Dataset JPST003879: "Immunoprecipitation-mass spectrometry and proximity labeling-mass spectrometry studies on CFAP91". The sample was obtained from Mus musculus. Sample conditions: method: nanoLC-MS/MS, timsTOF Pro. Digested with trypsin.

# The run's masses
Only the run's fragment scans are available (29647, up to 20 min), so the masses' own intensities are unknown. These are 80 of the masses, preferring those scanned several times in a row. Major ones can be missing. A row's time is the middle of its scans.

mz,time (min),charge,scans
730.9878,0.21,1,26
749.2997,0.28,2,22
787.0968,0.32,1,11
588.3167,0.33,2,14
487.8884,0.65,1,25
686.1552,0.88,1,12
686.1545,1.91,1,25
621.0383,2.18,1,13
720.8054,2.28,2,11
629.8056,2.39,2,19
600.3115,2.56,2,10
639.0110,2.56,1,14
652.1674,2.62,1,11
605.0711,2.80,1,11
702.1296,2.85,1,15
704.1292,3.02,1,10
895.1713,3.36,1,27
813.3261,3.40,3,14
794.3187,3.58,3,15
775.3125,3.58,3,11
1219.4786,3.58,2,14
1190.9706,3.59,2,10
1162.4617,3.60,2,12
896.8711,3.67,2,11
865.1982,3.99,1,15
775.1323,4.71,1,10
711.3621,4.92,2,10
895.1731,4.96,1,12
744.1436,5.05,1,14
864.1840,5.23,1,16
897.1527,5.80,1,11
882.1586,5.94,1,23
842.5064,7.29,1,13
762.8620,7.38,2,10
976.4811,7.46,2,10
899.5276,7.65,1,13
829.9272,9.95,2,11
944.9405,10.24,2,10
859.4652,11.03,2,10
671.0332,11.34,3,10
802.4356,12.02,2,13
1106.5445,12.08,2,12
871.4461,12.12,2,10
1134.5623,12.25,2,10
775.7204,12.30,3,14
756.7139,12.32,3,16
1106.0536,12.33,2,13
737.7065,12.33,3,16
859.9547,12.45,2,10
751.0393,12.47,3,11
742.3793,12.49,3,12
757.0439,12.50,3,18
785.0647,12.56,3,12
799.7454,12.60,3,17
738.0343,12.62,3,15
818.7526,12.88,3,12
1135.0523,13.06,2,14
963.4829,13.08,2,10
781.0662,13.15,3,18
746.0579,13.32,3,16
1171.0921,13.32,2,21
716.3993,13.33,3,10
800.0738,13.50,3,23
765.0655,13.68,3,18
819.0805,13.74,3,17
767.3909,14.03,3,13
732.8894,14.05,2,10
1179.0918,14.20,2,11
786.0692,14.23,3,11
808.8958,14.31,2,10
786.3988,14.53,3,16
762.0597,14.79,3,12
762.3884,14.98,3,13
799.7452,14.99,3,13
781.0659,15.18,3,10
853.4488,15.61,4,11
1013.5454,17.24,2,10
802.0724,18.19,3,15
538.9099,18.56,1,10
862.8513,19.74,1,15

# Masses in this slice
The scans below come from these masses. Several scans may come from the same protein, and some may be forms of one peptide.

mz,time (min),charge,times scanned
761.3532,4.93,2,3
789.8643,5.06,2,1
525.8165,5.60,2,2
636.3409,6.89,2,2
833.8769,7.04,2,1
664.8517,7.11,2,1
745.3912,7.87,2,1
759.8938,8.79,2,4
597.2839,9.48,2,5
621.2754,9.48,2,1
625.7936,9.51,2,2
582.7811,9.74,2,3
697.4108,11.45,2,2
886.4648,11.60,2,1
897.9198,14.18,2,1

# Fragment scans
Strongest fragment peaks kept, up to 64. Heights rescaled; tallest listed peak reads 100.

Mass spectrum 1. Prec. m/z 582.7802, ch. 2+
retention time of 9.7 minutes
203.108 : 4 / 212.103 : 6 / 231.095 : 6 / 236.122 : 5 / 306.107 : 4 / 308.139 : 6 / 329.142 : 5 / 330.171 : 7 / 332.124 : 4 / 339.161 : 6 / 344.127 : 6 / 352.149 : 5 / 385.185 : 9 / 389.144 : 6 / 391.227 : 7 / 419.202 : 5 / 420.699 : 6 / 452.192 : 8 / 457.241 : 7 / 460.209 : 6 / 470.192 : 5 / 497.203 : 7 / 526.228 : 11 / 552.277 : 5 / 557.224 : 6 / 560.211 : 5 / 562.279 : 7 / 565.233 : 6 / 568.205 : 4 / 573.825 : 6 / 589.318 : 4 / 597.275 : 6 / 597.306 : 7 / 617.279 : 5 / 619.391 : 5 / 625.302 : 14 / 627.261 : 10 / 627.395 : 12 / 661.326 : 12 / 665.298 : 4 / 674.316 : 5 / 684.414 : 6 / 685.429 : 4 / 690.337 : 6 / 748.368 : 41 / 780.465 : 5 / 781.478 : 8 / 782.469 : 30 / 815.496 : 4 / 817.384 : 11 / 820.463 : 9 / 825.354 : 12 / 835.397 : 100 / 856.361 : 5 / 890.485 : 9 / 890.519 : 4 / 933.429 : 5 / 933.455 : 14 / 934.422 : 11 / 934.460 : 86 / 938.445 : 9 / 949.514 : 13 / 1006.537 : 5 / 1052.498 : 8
Interpretation: TEVSSGFFYK - confident
From: T-complex protein 1 subunit zeta-2 (Cct6b, Q61390)
Identified fragments:
457.241  y3
661.326  y5
748.368  y6
835.397  y7
934.460  y8
231.095  b2
330.171  b3
817.384  y7-H2O

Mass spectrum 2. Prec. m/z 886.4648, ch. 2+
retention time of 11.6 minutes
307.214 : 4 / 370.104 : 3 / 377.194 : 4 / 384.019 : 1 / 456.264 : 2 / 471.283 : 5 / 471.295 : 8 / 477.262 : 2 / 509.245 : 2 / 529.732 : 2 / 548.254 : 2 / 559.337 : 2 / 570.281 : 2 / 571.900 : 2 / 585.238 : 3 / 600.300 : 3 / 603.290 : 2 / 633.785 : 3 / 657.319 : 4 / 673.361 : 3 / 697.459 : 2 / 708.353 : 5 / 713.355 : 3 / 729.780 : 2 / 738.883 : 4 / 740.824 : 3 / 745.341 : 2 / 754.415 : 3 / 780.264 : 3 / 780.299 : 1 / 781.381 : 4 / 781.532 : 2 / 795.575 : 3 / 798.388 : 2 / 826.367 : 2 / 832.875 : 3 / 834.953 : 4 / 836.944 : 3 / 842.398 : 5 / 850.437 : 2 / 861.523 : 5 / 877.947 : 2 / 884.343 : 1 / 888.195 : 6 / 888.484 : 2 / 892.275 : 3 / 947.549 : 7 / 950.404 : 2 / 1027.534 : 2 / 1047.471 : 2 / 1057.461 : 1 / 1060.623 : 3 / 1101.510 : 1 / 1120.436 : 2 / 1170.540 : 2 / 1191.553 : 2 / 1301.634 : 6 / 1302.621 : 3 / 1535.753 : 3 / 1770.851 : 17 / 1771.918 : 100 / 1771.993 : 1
Interpretation: THSEEQISYIIPINK - fairly confident
From: Disintegrin and metalloproteinase domain-containing protein 32 (Adam32, Q8K410)
Identified fragments:
471.295  y4
697.459  y6
947.549  y8
1060.623  y9
1301.634  b11
1057.461  b9-H2O
529.732  b9-NH3²⁺
1170.540  b10-H2O
877.947  prec-NH3²⁺
1771.918  prec

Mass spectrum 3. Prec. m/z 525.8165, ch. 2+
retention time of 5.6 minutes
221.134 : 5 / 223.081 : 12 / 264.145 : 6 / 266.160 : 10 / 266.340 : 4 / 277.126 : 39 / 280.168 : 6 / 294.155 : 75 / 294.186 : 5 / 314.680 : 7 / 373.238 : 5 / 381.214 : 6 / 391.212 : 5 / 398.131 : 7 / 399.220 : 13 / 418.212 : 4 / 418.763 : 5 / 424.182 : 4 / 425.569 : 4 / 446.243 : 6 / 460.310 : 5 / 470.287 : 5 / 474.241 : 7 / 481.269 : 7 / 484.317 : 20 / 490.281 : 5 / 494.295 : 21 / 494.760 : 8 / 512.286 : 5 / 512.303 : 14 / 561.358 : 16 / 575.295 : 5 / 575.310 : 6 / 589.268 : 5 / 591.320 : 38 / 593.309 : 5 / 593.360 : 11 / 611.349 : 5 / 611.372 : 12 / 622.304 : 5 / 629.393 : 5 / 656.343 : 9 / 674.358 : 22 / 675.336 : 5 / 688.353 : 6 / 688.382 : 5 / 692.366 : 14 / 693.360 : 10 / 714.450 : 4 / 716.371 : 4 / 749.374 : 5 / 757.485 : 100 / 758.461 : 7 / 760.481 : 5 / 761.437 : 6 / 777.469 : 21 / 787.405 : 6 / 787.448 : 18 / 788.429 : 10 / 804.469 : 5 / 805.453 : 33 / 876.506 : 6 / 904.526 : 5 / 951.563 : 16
Interpretation: VH[Carbamidomethyl]PVTTLVK - leaning; else [Carbamidomethyl]-VHPVTTLVK - doubtful
The fragments leave the site open.
From: L-lactate dehydrogenase C chain (Ldhc, P00342)
Identified fragments for the leading candidate:
460.310  y4
561.358  y5
757.485  y7
951.563  y8
294.155  b2
391.212  b3
490.281  b4
591.320  b5
692.366  b6
805.453  b7
904.526  b8
674.358  b6-H2O
787.448  b7-H2O
266.160  a2
399.220  int. PVTT
512.303  int. PVTTL
611.372  int. PVTTLV

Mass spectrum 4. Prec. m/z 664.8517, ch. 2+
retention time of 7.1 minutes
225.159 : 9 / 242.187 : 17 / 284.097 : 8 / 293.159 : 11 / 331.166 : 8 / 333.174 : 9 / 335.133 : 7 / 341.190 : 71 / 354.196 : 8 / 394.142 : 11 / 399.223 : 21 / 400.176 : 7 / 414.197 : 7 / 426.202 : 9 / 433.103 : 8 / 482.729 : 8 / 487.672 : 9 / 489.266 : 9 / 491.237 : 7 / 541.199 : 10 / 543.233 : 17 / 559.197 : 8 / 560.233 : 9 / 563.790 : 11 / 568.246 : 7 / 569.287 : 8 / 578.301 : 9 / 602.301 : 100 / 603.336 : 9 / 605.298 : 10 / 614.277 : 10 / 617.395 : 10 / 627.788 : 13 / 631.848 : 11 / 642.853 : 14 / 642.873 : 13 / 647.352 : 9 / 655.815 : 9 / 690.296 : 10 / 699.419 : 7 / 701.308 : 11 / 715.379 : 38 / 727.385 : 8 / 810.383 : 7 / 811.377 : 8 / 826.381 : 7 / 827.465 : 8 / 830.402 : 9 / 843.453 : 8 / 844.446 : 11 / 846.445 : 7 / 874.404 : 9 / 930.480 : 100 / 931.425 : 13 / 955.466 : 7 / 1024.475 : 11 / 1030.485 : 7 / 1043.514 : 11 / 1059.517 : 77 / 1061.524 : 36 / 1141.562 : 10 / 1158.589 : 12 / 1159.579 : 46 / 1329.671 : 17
Interpretation: [Carbamidomethyl]-IVESQINFHGK - fairly confident
From: Deleted in azoospermia-like (Dazl, Q64368)
Identified fragments:
341.190  y3
602.301  y5
715.379  y6
843.453  y7
930.480  y8
1059.517  y9
1158.589  y10
399.223  b3
727.385  b6
1141.562  y10-NH3
242.187  a2

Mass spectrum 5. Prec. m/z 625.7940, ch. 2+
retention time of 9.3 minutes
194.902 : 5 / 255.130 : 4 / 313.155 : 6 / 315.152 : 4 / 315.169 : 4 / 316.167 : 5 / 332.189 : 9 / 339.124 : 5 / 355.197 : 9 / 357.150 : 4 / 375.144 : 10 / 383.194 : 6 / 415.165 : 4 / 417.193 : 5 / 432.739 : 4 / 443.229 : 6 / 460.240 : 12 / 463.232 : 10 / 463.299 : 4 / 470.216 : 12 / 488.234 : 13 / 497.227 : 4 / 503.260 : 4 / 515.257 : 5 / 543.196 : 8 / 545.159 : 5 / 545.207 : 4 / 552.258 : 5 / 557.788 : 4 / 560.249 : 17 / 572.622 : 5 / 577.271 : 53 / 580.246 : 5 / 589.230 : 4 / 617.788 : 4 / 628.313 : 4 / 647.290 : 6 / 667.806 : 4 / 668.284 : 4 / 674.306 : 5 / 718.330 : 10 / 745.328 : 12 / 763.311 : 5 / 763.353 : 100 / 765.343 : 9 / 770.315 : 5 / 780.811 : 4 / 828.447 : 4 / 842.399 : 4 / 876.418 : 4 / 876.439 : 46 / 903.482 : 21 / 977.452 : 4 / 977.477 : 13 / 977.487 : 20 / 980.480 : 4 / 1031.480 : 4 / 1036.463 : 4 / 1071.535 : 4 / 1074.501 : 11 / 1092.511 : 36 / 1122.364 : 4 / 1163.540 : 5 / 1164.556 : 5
Interpretation: SADTLWNMQK[Carbamidomethyl] - doubtful; else SADTLWNM[Carbamidomethyl]QK - doubtful
The fragments leave the site open.
From: L-lactate dehydrogenase C chain (Ldhc, P00342), if the peptide is right
Identified fragments for the leading candidate:
332.189  y2
463.232  y3
577.271  y4
763.353  y5
876.439  y6
977.487  y7
1092.511  y8
1163.540  y9
375.144  b4
488.234  b5
674.306  b6
315.169  y2-NH3
560.249  y4-NH3
1074.501  y8-H2O
470.216  b5-H2O
460.240  a5
515.257  int. TLWN

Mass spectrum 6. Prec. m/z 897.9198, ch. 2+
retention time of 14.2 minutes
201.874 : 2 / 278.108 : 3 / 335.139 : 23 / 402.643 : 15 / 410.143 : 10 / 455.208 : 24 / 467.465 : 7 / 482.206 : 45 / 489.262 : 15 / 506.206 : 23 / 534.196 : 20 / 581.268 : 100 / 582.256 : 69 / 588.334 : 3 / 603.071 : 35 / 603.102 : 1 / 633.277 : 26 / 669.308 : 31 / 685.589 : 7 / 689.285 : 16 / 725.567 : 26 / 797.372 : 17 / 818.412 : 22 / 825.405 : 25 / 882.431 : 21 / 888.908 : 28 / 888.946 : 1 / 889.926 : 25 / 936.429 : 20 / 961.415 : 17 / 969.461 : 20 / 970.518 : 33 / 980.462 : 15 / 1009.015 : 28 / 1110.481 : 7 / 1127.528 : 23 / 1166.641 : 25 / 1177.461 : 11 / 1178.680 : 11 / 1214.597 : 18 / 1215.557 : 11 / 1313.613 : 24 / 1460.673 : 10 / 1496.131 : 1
Interpretation: [Carbamidomethyl]-GYGFVSFYNDVDVQK - leaning
From: Deleted in azoospermia-like (Dazl, Q64368), if the peptide is right
Identified fragments:
489.262  y4
588.334  y5
980.462  y8
1127.528  y9
1313.613  y11
1460.673  y12
278.108  b2
335.139  b3
482.206  b4
581.268  b5
797.372  b7-H2O
888.908  prec-H2O²⁺

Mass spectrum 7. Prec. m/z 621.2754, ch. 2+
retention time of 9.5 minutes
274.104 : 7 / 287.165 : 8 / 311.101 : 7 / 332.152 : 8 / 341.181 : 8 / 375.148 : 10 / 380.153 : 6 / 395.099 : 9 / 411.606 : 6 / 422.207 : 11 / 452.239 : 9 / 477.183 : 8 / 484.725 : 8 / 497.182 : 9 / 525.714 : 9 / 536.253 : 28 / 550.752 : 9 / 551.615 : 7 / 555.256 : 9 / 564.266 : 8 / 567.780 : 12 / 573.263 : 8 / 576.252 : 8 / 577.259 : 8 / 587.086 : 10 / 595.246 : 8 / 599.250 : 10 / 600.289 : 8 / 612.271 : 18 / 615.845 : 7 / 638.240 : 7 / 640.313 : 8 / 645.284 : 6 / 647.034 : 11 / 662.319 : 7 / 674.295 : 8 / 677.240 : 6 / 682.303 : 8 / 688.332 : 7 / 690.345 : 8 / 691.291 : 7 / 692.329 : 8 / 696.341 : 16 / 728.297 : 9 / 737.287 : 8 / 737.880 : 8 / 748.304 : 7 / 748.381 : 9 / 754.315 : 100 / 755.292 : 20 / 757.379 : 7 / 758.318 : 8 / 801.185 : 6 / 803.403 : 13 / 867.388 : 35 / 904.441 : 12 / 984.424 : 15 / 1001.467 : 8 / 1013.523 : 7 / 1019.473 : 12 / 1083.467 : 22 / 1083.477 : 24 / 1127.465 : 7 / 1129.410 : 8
Interpretation: SADTLW[Dioxidation]NM[Oxidation]QK - fairly confident
From: L-lactate dehydrogenase C chain (Ldhc, P00342)
Identified fragments:
422.207  y3
536.253  y4
754.315  y5
867.388  y6
484.725  y7²⁺
1083.477  y8
274.104  b3
375.148  b4
737.287  y5-NH3
803.403  y6-CH4SO
1019.473  y8-CH4SO
612.271  prec-H2O²⁺

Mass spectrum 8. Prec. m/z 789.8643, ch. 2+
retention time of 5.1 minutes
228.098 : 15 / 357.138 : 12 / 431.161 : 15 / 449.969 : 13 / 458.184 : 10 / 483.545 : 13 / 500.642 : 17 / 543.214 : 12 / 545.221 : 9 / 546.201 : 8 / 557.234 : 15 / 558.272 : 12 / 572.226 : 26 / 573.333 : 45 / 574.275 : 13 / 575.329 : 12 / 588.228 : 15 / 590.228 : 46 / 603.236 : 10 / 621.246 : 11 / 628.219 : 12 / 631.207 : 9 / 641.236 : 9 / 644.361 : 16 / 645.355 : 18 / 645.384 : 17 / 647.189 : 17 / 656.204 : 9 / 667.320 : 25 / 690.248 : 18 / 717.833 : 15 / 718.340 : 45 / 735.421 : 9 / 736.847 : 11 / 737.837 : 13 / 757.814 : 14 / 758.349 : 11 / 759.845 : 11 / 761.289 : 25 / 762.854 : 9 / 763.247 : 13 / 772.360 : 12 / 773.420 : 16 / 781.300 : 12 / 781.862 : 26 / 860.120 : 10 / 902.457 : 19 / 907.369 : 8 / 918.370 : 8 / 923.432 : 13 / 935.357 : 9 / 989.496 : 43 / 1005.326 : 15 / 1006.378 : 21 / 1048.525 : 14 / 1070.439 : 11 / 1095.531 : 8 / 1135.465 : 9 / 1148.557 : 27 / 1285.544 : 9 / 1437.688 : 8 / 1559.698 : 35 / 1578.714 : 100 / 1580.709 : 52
Interpretation: [Carbamidomethyl]-STGEGTSEEAPLSTR - tentative; else STGE[Carbamidomethyl]GTSEEAPLSTR - doubtful
The fragments leave the site open.
From: Immunity related GTPase cinema (Irgc, D3Z720), if the peptide is right
Identified fragments for the leading candidate:
573.333  y5
644.361  y6
773.420  y7
902.457  y8
989.496  y9
574.275  y11²⁺
667.320  y13²⁺
717.833  y14²⁺
935.357  b9
1006.378  b10
228.098  b2-H2O
572.226  b6-H2O
1285.544  b13-H2O
1578.714  prec

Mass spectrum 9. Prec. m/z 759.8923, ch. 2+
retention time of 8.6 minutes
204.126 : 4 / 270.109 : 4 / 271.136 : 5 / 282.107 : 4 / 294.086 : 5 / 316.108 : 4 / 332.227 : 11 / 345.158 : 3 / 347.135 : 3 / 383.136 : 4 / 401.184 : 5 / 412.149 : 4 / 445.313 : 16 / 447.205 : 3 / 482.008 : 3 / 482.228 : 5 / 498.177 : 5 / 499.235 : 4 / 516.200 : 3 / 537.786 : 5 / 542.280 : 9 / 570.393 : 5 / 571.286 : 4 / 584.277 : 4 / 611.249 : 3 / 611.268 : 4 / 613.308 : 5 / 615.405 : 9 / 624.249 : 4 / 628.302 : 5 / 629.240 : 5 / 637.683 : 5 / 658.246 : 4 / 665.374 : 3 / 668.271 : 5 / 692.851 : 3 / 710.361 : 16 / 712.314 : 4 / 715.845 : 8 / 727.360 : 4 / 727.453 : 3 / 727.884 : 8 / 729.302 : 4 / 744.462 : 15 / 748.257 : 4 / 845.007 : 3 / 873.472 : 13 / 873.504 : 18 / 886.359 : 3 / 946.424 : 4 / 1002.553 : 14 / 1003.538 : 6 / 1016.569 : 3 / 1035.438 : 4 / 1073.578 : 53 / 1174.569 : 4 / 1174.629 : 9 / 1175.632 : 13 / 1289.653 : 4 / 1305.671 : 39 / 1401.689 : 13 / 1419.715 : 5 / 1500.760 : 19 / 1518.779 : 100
Interpretation: VNMTAEEEGLLK[Carbamidomethyl]K - leaning
From: L-lactate dehydrogenase C chain (Ldhc, P00342), if the peptide is right
Identified fragments:
332.227  y2
445.313  y3
744.462  y6
873.504  y7
1002.553  y8
1073.578  y9
1174.629  y10
1305.671  y11
1419.715  y12
710.361  y12²⁺
345.158  b3
499.235  b5-H2O
886.359  b8-H2O
1518.779  prec

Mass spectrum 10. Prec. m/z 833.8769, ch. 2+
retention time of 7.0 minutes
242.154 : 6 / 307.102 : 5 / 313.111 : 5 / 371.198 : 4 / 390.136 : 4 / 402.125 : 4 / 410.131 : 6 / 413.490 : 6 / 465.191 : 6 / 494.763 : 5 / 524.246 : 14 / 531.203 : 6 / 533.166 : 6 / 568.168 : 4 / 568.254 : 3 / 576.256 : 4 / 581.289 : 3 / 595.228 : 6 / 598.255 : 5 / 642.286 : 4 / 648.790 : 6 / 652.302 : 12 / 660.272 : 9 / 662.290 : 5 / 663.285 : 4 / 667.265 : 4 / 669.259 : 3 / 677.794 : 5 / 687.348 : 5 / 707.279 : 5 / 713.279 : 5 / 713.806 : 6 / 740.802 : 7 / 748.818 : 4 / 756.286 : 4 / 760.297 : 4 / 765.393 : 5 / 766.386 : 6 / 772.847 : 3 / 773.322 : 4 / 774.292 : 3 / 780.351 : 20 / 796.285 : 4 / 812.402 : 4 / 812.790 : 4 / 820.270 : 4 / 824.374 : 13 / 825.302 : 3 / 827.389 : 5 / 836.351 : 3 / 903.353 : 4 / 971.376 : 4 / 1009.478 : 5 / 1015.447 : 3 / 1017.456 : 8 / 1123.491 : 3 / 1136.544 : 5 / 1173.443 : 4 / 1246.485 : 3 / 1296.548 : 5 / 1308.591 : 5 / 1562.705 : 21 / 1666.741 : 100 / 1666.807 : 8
Interpretation: [Carbamidomethyl]-LAEC[Carbamidomethyl]QDQLQGYER - fairly confident
From: Outer dense fiber protein 2 (Odf2, A3KGV1)
Identified fragments:
524.246  y4
652.302  y5
765.393  y6
1136.544  y9
1296.548  y10
648.790  y10²⁺
748.818  y12²⁺
242.154  b2
371.198  b3
1015.447  b8
756.286  b6-H2O

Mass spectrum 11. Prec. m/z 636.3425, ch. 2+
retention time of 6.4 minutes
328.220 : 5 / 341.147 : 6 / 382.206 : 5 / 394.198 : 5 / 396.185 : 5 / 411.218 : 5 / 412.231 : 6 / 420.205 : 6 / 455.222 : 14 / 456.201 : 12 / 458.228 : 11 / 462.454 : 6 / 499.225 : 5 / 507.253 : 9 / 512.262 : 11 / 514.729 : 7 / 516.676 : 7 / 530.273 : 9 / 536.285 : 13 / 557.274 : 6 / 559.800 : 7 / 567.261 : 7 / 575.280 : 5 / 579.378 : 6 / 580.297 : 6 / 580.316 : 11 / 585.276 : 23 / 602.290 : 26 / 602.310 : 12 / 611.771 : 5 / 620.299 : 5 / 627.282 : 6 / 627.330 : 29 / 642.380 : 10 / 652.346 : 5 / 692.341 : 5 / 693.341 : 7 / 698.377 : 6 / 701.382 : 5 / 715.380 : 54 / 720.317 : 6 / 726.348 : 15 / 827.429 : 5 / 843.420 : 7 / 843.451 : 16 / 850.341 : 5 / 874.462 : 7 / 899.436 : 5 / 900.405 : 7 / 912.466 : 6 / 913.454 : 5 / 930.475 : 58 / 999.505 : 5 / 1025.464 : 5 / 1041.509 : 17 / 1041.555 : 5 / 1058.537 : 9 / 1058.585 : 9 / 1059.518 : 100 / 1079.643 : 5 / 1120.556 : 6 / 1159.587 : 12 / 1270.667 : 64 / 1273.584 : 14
Relative to scan 4, the neutral mass is about 57.02 Da lighter. The peaks in common include scan 4's y5, y6, y7, y8 and y9.
Interpretation: IVESQINFHGK - confident
From: Deleted in azoospermia-like (Dazl, Q64368)
Identified fragments:
602.310  y5
715.380  y6
843.451  y7
930.475  y8
1059.518  y9
530.273  y9²⁺
585.276  y5-NH3
912.466  y8-H2O
913.454  y8-NH3
1041.509  y9-H2O
411.218  b4-H2O
627.330  prec-H2O²⁺
456.201  int. NFHG
458.228  int. ESQI
512.262  int. INFH

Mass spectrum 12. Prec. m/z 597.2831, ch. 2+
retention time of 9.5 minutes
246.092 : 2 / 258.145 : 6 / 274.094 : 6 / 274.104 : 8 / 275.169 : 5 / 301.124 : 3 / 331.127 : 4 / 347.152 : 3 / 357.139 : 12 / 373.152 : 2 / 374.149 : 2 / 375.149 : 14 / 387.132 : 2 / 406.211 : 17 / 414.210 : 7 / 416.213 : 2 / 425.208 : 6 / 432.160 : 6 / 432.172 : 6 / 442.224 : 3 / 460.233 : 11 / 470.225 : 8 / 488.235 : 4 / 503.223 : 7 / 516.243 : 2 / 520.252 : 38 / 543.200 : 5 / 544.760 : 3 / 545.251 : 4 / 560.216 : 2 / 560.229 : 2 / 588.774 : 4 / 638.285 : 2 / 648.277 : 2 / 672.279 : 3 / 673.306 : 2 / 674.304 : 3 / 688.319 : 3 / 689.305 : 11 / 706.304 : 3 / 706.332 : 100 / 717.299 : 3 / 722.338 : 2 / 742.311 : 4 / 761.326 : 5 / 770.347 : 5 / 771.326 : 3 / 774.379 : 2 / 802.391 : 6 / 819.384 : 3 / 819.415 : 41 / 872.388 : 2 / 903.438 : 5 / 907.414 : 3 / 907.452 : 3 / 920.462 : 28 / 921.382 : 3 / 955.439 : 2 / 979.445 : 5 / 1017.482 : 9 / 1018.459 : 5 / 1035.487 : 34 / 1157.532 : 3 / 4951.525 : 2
Against scan 7, the neutral mass is about 47.98 Da lighter. Recurring here: that scan's b3 and b4. Moved by the same mass: scan 7's y5 to 706.332, y6 to 819.415, y8 to 1035.487.
Interpretation: SADTLWNMQK - confident
From: L-lactate dehydrogenase C chain (Ldhc, P00342)
Identified fragments:
275.169  y2
406.211  y3
520.252  y4
706.332  y5
819.415  y6
920.462  y7
1035.487  y8
274.104  b3
375.149  b4
488.235  b5
674.304  b6
258.145  y2-NH3
503.223  y4-NH3
689.305  y5-NH3
802.391  y6-NH3
903.438  y7-NH3
1017.482  y8-H2O
1018.459  y8-NH3
544.760  y9-H2O²⁺
545.251  y9-NH3²⁺
357.139  b4-H2O
470.225  b5-H2O
770.347  b7-H2O
771.326  b7-NH3
347.152  a4
588.774  prec-NH3²⁺
246.092  int. NM
374.149  int. NMQ
414.210  int. LWN
516.243  int. DTLW
560.229  int. WNMQ

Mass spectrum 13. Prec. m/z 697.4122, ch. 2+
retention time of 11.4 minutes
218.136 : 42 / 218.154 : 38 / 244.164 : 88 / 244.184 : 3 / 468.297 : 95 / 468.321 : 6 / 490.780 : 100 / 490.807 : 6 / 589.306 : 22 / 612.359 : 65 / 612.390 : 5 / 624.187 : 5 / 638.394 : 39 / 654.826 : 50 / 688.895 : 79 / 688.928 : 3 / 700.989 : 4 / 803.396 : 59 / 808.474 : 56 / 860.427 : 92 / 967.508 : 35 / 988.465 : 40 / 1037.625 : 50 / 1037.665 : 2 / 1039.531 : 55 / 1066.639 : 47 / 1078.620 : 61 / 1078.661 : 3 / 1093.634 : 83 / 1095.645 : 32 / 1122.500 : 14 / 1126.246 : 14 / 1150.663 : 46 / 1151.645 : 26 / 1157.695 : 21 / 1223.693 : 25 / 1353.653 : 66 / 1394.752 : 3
Interpretation: GLQDVLRPTLGPK - confident
From: T-complex protein 1 subunit zeta-2 (Cct6b, Q61390)
Identified fragments:
244.164  y2
612.359  y6
490.807  y9²⁺
1095.645  y10
1223.693  y11
490.780  b9²⁺
1093.634  b10
1150.663  b11
1078.620  y10-NH3
688.895  prec-NH3²⁺

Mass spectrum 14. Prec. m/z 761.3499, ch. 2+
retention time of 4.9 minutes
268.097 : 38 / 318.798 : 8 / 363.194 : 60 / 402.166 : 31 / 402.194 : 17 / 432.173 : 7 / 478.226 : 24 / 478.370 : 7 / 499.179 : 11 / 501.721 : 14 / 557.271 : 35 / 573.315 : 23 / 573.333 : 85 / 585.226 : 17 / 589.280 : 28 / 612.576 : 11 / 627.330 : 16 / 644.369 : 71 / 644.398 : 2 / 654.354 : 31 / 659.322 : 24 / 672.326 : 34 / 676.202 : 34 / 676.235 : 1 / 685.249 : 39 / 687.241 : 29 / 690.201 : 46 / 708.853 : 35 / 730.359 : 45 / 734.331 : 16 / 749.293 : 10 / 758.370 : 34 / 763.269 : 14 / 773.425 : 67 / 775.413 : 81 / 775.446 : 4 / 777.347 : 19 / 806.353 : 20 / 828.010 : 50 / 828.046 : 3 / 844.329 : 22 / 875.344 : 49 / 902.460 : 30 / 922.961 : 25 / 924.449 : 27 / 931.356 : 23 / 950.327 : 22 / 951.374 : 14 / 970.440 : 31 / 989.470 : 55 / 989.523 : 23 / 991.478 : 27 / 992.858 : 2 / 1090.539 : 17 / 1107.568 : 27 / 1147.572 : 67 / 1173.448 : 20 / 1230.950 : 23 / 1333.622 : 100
Interpretation: STGEGTSEEAPLSTR - confident
From: Immunity related GTPase cinema (Irgc, D3Z720)
Identified fragments:
363.194  y3
573.333  y5
644.369  y6
773.425  y7
902.460  y8
989.470  y9
1090.539  y10
1147.572  y11
1333.622  y13
432.173  b5
749.293  b8
931.356  b10-H2O

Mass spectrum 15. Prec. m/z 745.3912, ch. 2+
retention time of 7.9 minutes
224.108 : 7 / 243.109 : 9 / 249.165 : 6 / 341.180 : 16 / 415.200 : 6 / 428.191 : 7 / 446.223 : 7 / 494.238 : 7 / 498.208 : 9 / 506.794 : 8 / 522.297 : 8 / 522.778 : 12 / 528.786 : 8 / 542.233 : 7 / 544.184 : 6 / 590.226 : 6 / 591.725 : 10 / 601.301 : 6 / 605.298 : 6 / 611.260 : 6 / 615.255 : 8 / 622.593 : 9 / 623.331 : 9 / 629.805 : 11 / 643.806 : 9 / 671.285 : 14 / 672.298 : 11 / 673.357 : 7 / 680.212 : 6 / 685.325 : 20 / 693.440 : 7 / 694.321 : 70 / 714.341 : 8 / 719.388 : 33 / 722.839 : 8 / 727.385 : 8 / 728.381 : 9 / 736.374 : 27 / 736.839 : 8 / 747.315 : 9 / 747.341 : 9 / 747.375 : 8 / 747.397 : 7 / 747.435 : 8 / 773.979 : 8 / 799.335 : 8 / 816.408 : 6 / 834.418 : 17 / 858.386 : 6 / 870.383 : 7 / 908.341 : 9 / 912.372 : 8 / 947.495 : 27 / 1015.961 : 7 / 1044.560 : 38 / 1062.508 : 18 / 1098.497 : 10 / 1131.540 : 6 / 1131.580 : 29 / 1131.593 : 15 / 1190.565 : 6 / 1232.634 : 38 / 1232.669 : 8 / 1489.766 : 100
Interpretation: [Carbamidomethyl]-SLTSPLDDTEVKK - fairly confident
From: Vesicle-associated membrane protein-associated protein B (Vapb, Q9QY76)
Identified fragments:
719.388  y6
834.418  y7
947.495  y8
1044.560  y9
522.778  y9²⁺
1131.593  y10
1232.634  y11
673.357  y12²⁺
446.223  b4
816.408  y7-H2O
341.180  b3-H2O
1098.497  b10-H2O
736.374  prec-H2O²⁺
1489.766  prec
671.285  int. PLDDTE

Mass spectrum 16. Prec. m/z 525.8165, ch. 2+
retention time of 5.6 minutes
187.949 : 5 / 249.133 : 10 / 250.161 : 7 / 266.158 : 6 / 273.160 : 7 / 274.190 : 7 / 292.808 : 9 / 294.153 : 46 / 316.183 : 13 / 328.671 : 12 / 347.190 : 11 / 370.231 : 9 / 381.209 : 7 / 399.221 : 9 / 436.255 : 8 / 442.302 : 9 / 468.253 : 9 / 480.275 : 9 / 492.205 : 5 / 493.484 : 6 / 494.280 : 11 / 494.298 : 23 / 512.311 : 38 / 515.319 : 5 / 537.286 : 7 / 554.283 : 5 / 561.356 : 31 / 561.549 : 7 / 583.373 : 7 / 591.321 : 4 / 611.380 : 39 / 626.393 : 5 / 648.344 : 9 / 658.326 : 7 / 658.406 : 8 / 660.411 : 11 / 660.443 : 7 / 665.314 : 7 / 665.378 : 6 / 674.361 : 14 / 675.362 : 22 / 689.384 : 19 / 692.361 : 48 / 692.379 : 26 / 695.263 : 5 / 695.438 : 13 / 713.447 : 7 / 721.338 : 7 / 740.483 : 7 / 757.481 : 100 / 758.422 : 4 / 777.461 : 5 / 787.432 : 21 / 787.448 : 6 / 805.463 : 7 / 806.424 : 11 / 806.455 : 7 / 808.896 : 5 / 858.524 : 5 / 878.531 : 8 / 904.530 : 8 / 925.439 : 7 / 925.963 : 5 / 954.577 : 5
Interpretation: VH[Carbamidomethyl]PVTTLVK - tentative; else [Carbamidomethyl]-VHPVTTLVK - doubtful
The fragments leave the site open.
From: L-lactate dehydrogenase C chain (Ldhc, P00342), if the peptide is right
Identified fragments for the leading candidate:
561.356  y5
757.481  y7
294.153  b2
591.321  b5
692.379  b6
805.463  b7
904.530  b8
442.302  y4-H2O
674.361  b6-H2O
787.448  b7-H2O
266.158  a2
777.461  a7
399.221  int. PVTT
512.311  int. PVTTL
611.380  int. PVTTLV

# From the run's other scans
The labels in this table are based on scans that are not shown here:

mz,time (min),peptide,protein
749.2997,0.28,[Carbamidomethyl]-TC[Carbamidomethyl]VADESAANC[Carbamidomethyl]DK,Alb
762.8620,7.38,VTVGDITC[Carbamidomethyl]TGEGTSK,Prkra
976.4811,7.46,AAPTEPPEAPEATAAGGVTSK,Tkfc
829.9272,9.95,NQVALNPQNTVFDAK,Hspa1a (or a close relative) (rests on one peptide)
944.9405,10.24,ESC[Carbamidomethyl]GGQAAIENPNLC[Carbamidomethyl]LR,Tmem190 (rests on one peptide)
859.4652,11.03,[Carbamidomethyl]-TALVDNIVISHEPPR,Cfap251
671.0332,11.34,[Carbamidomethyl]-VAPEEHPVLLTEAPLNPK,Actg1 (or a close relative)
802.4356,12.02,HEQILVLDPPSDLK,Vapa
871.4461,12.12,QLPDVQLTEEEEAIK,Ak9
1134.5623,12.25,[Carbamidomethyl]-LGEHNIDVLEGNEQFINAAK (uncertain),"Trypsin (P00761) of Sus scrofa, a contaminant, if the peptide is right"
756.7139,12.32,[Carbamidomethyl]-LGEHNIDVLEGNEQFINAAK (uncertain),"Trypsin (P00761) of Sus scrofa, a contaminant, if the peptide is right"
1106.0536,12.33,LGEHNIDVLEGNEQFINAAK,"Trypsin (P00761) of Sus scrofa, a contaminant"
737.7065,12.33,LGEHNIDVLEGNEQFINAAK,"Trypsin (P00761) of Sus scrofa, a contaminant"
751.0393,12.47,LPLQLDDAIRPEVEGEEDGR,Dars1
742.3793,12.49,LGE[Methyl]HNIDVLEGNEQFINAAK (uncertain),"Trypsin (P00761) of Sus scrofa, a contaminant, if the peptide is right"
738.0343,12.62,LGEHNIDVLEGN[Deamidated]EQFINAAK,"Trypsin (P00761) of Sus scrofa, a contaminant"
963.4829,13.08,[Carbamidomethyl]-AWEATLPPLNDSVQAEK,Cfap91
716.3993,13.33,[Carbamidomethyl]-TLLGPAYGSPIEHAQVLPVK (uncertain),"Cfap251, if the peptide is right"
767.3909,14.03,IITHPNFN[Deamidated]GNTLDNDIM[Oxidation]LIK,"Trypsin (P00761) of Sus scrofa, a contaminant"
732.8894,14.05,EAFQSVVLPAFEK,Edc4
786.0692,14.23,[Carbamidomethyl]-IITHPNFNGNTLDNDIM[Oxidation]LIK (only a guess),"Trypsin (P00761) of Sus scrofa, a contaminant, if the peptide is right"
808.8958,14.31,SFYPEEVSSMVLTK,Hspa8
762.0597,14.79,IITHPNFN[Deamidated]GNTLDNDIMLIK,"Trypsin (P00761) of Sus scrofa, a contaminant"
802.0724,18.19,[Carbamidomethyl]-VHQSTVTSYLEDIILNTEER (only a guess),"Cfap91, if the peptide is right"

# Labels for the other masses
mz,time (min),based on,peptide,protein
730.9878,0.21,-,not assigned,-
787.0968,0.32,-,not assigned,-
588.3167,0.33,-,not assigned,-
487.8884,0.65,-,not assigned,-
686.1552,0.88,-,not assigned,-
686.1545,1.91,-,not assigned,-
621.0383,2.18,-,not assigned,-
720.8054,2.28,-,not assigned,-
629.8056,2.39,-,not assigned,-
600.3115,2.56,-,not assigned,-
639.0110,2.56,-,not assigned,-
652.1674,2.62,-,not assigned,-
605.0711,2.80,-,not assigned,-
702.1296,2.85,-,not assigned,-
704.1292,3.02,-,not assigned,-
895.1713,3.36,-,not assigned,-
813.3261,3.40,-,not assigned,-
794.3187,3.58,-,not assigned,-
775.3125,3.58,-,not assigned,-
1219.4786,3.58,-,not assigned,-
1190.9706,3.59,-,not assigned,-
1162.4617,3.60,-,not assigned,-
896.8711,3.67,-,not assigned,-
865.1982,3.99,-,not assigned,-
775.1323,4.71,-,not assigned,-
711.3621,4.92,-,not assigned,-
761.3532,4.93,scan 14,STGEGTSEEAPLSTR,Irgc
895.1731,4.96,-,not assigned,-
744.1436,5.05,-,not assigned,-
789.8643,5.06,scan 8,[Carbamidomethyl]-STGEGTSEEAPLSTR (uncertain),"Irgc, if the peptide is right"
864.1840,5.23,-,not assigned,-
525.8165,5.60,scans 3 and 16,VH[Carbamidomethyl]PVTTLVK (site uncertain),Ldhc
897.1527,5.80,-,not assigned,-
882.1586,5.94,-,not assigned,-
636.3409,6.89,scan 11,IVESQINFHGK,Dazl
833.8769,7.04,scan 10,[Carbamidomethyl]-LAEC[Carbamidomethyl]QDQLQGYER,Odf2
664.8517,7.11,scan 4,[Carbamidomethyl]-IVESQINFHGK,Dazl
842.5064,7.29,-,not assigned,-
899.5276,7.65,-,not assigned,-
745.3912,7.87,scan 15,[Carbamidomethyl]-SLTSPLDDTEVKK,Vapb
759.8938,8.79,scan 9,VNMTAEEEGLLK[Carbamidomethyl]K (uncertain),"Ldhc, if the peptide is right"
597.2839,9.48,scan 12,SADTLWNMQK,Ldhc
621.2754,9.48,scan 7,SADTLW[Dioxidation]NM[Oxidation]QK,Ldhc
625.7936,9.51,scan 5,SADTLWNMQK[Carbamidomethyl] (only a guess),"Ldhc, if the peptide is right"
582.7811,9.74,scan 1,TEVSSGFFYK,Cct6b
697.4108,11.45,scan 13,GLQDVLRPTLGPK,Cct6b
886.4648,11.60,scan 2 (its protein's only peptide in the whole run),THSEEQISYIIPINK,Adam32 (rests on one peptide)
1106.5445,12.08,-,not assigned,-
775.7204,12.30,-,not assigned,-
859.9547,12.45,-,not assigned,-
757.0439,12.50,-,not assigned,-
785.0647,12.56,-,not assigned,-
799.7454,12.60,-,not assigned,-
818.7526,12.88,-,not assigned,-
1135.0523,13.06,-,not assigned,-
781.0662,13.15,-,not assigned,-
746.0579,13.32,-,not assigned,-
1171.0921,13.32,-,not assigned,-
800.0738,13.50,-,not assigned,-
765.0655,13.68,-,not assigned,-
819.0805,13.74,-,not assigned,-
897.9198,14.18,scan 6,[Carbamidomethyl]-GYGFVSFYNDVDVQK (uncertain),"Dazl, if the peptide is right"
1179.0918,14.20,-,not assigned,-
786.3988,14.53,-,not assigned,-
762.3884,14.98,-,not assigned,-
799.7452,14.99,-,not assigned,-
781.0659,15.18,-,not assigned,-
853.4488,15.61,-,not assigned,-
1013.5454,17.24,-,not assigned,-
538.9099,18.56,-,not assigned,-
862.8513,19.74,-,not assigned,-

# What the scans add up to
- Scans 1 and 13: 2 peptides of T-complex protein 1 subunit zeta-2 (Cct6b, Q61390). These scans cover residues 29-41 and 242-251 of its 531 residues.
- Scans 3, 7 and 12: 2 peptides of L-lactate dehydrogenase C chain (Ldhc, P00342). These scans cover residues 270-278 and 319-328 of its 332 residues. Scans 5, 9 and 16 may belong here too.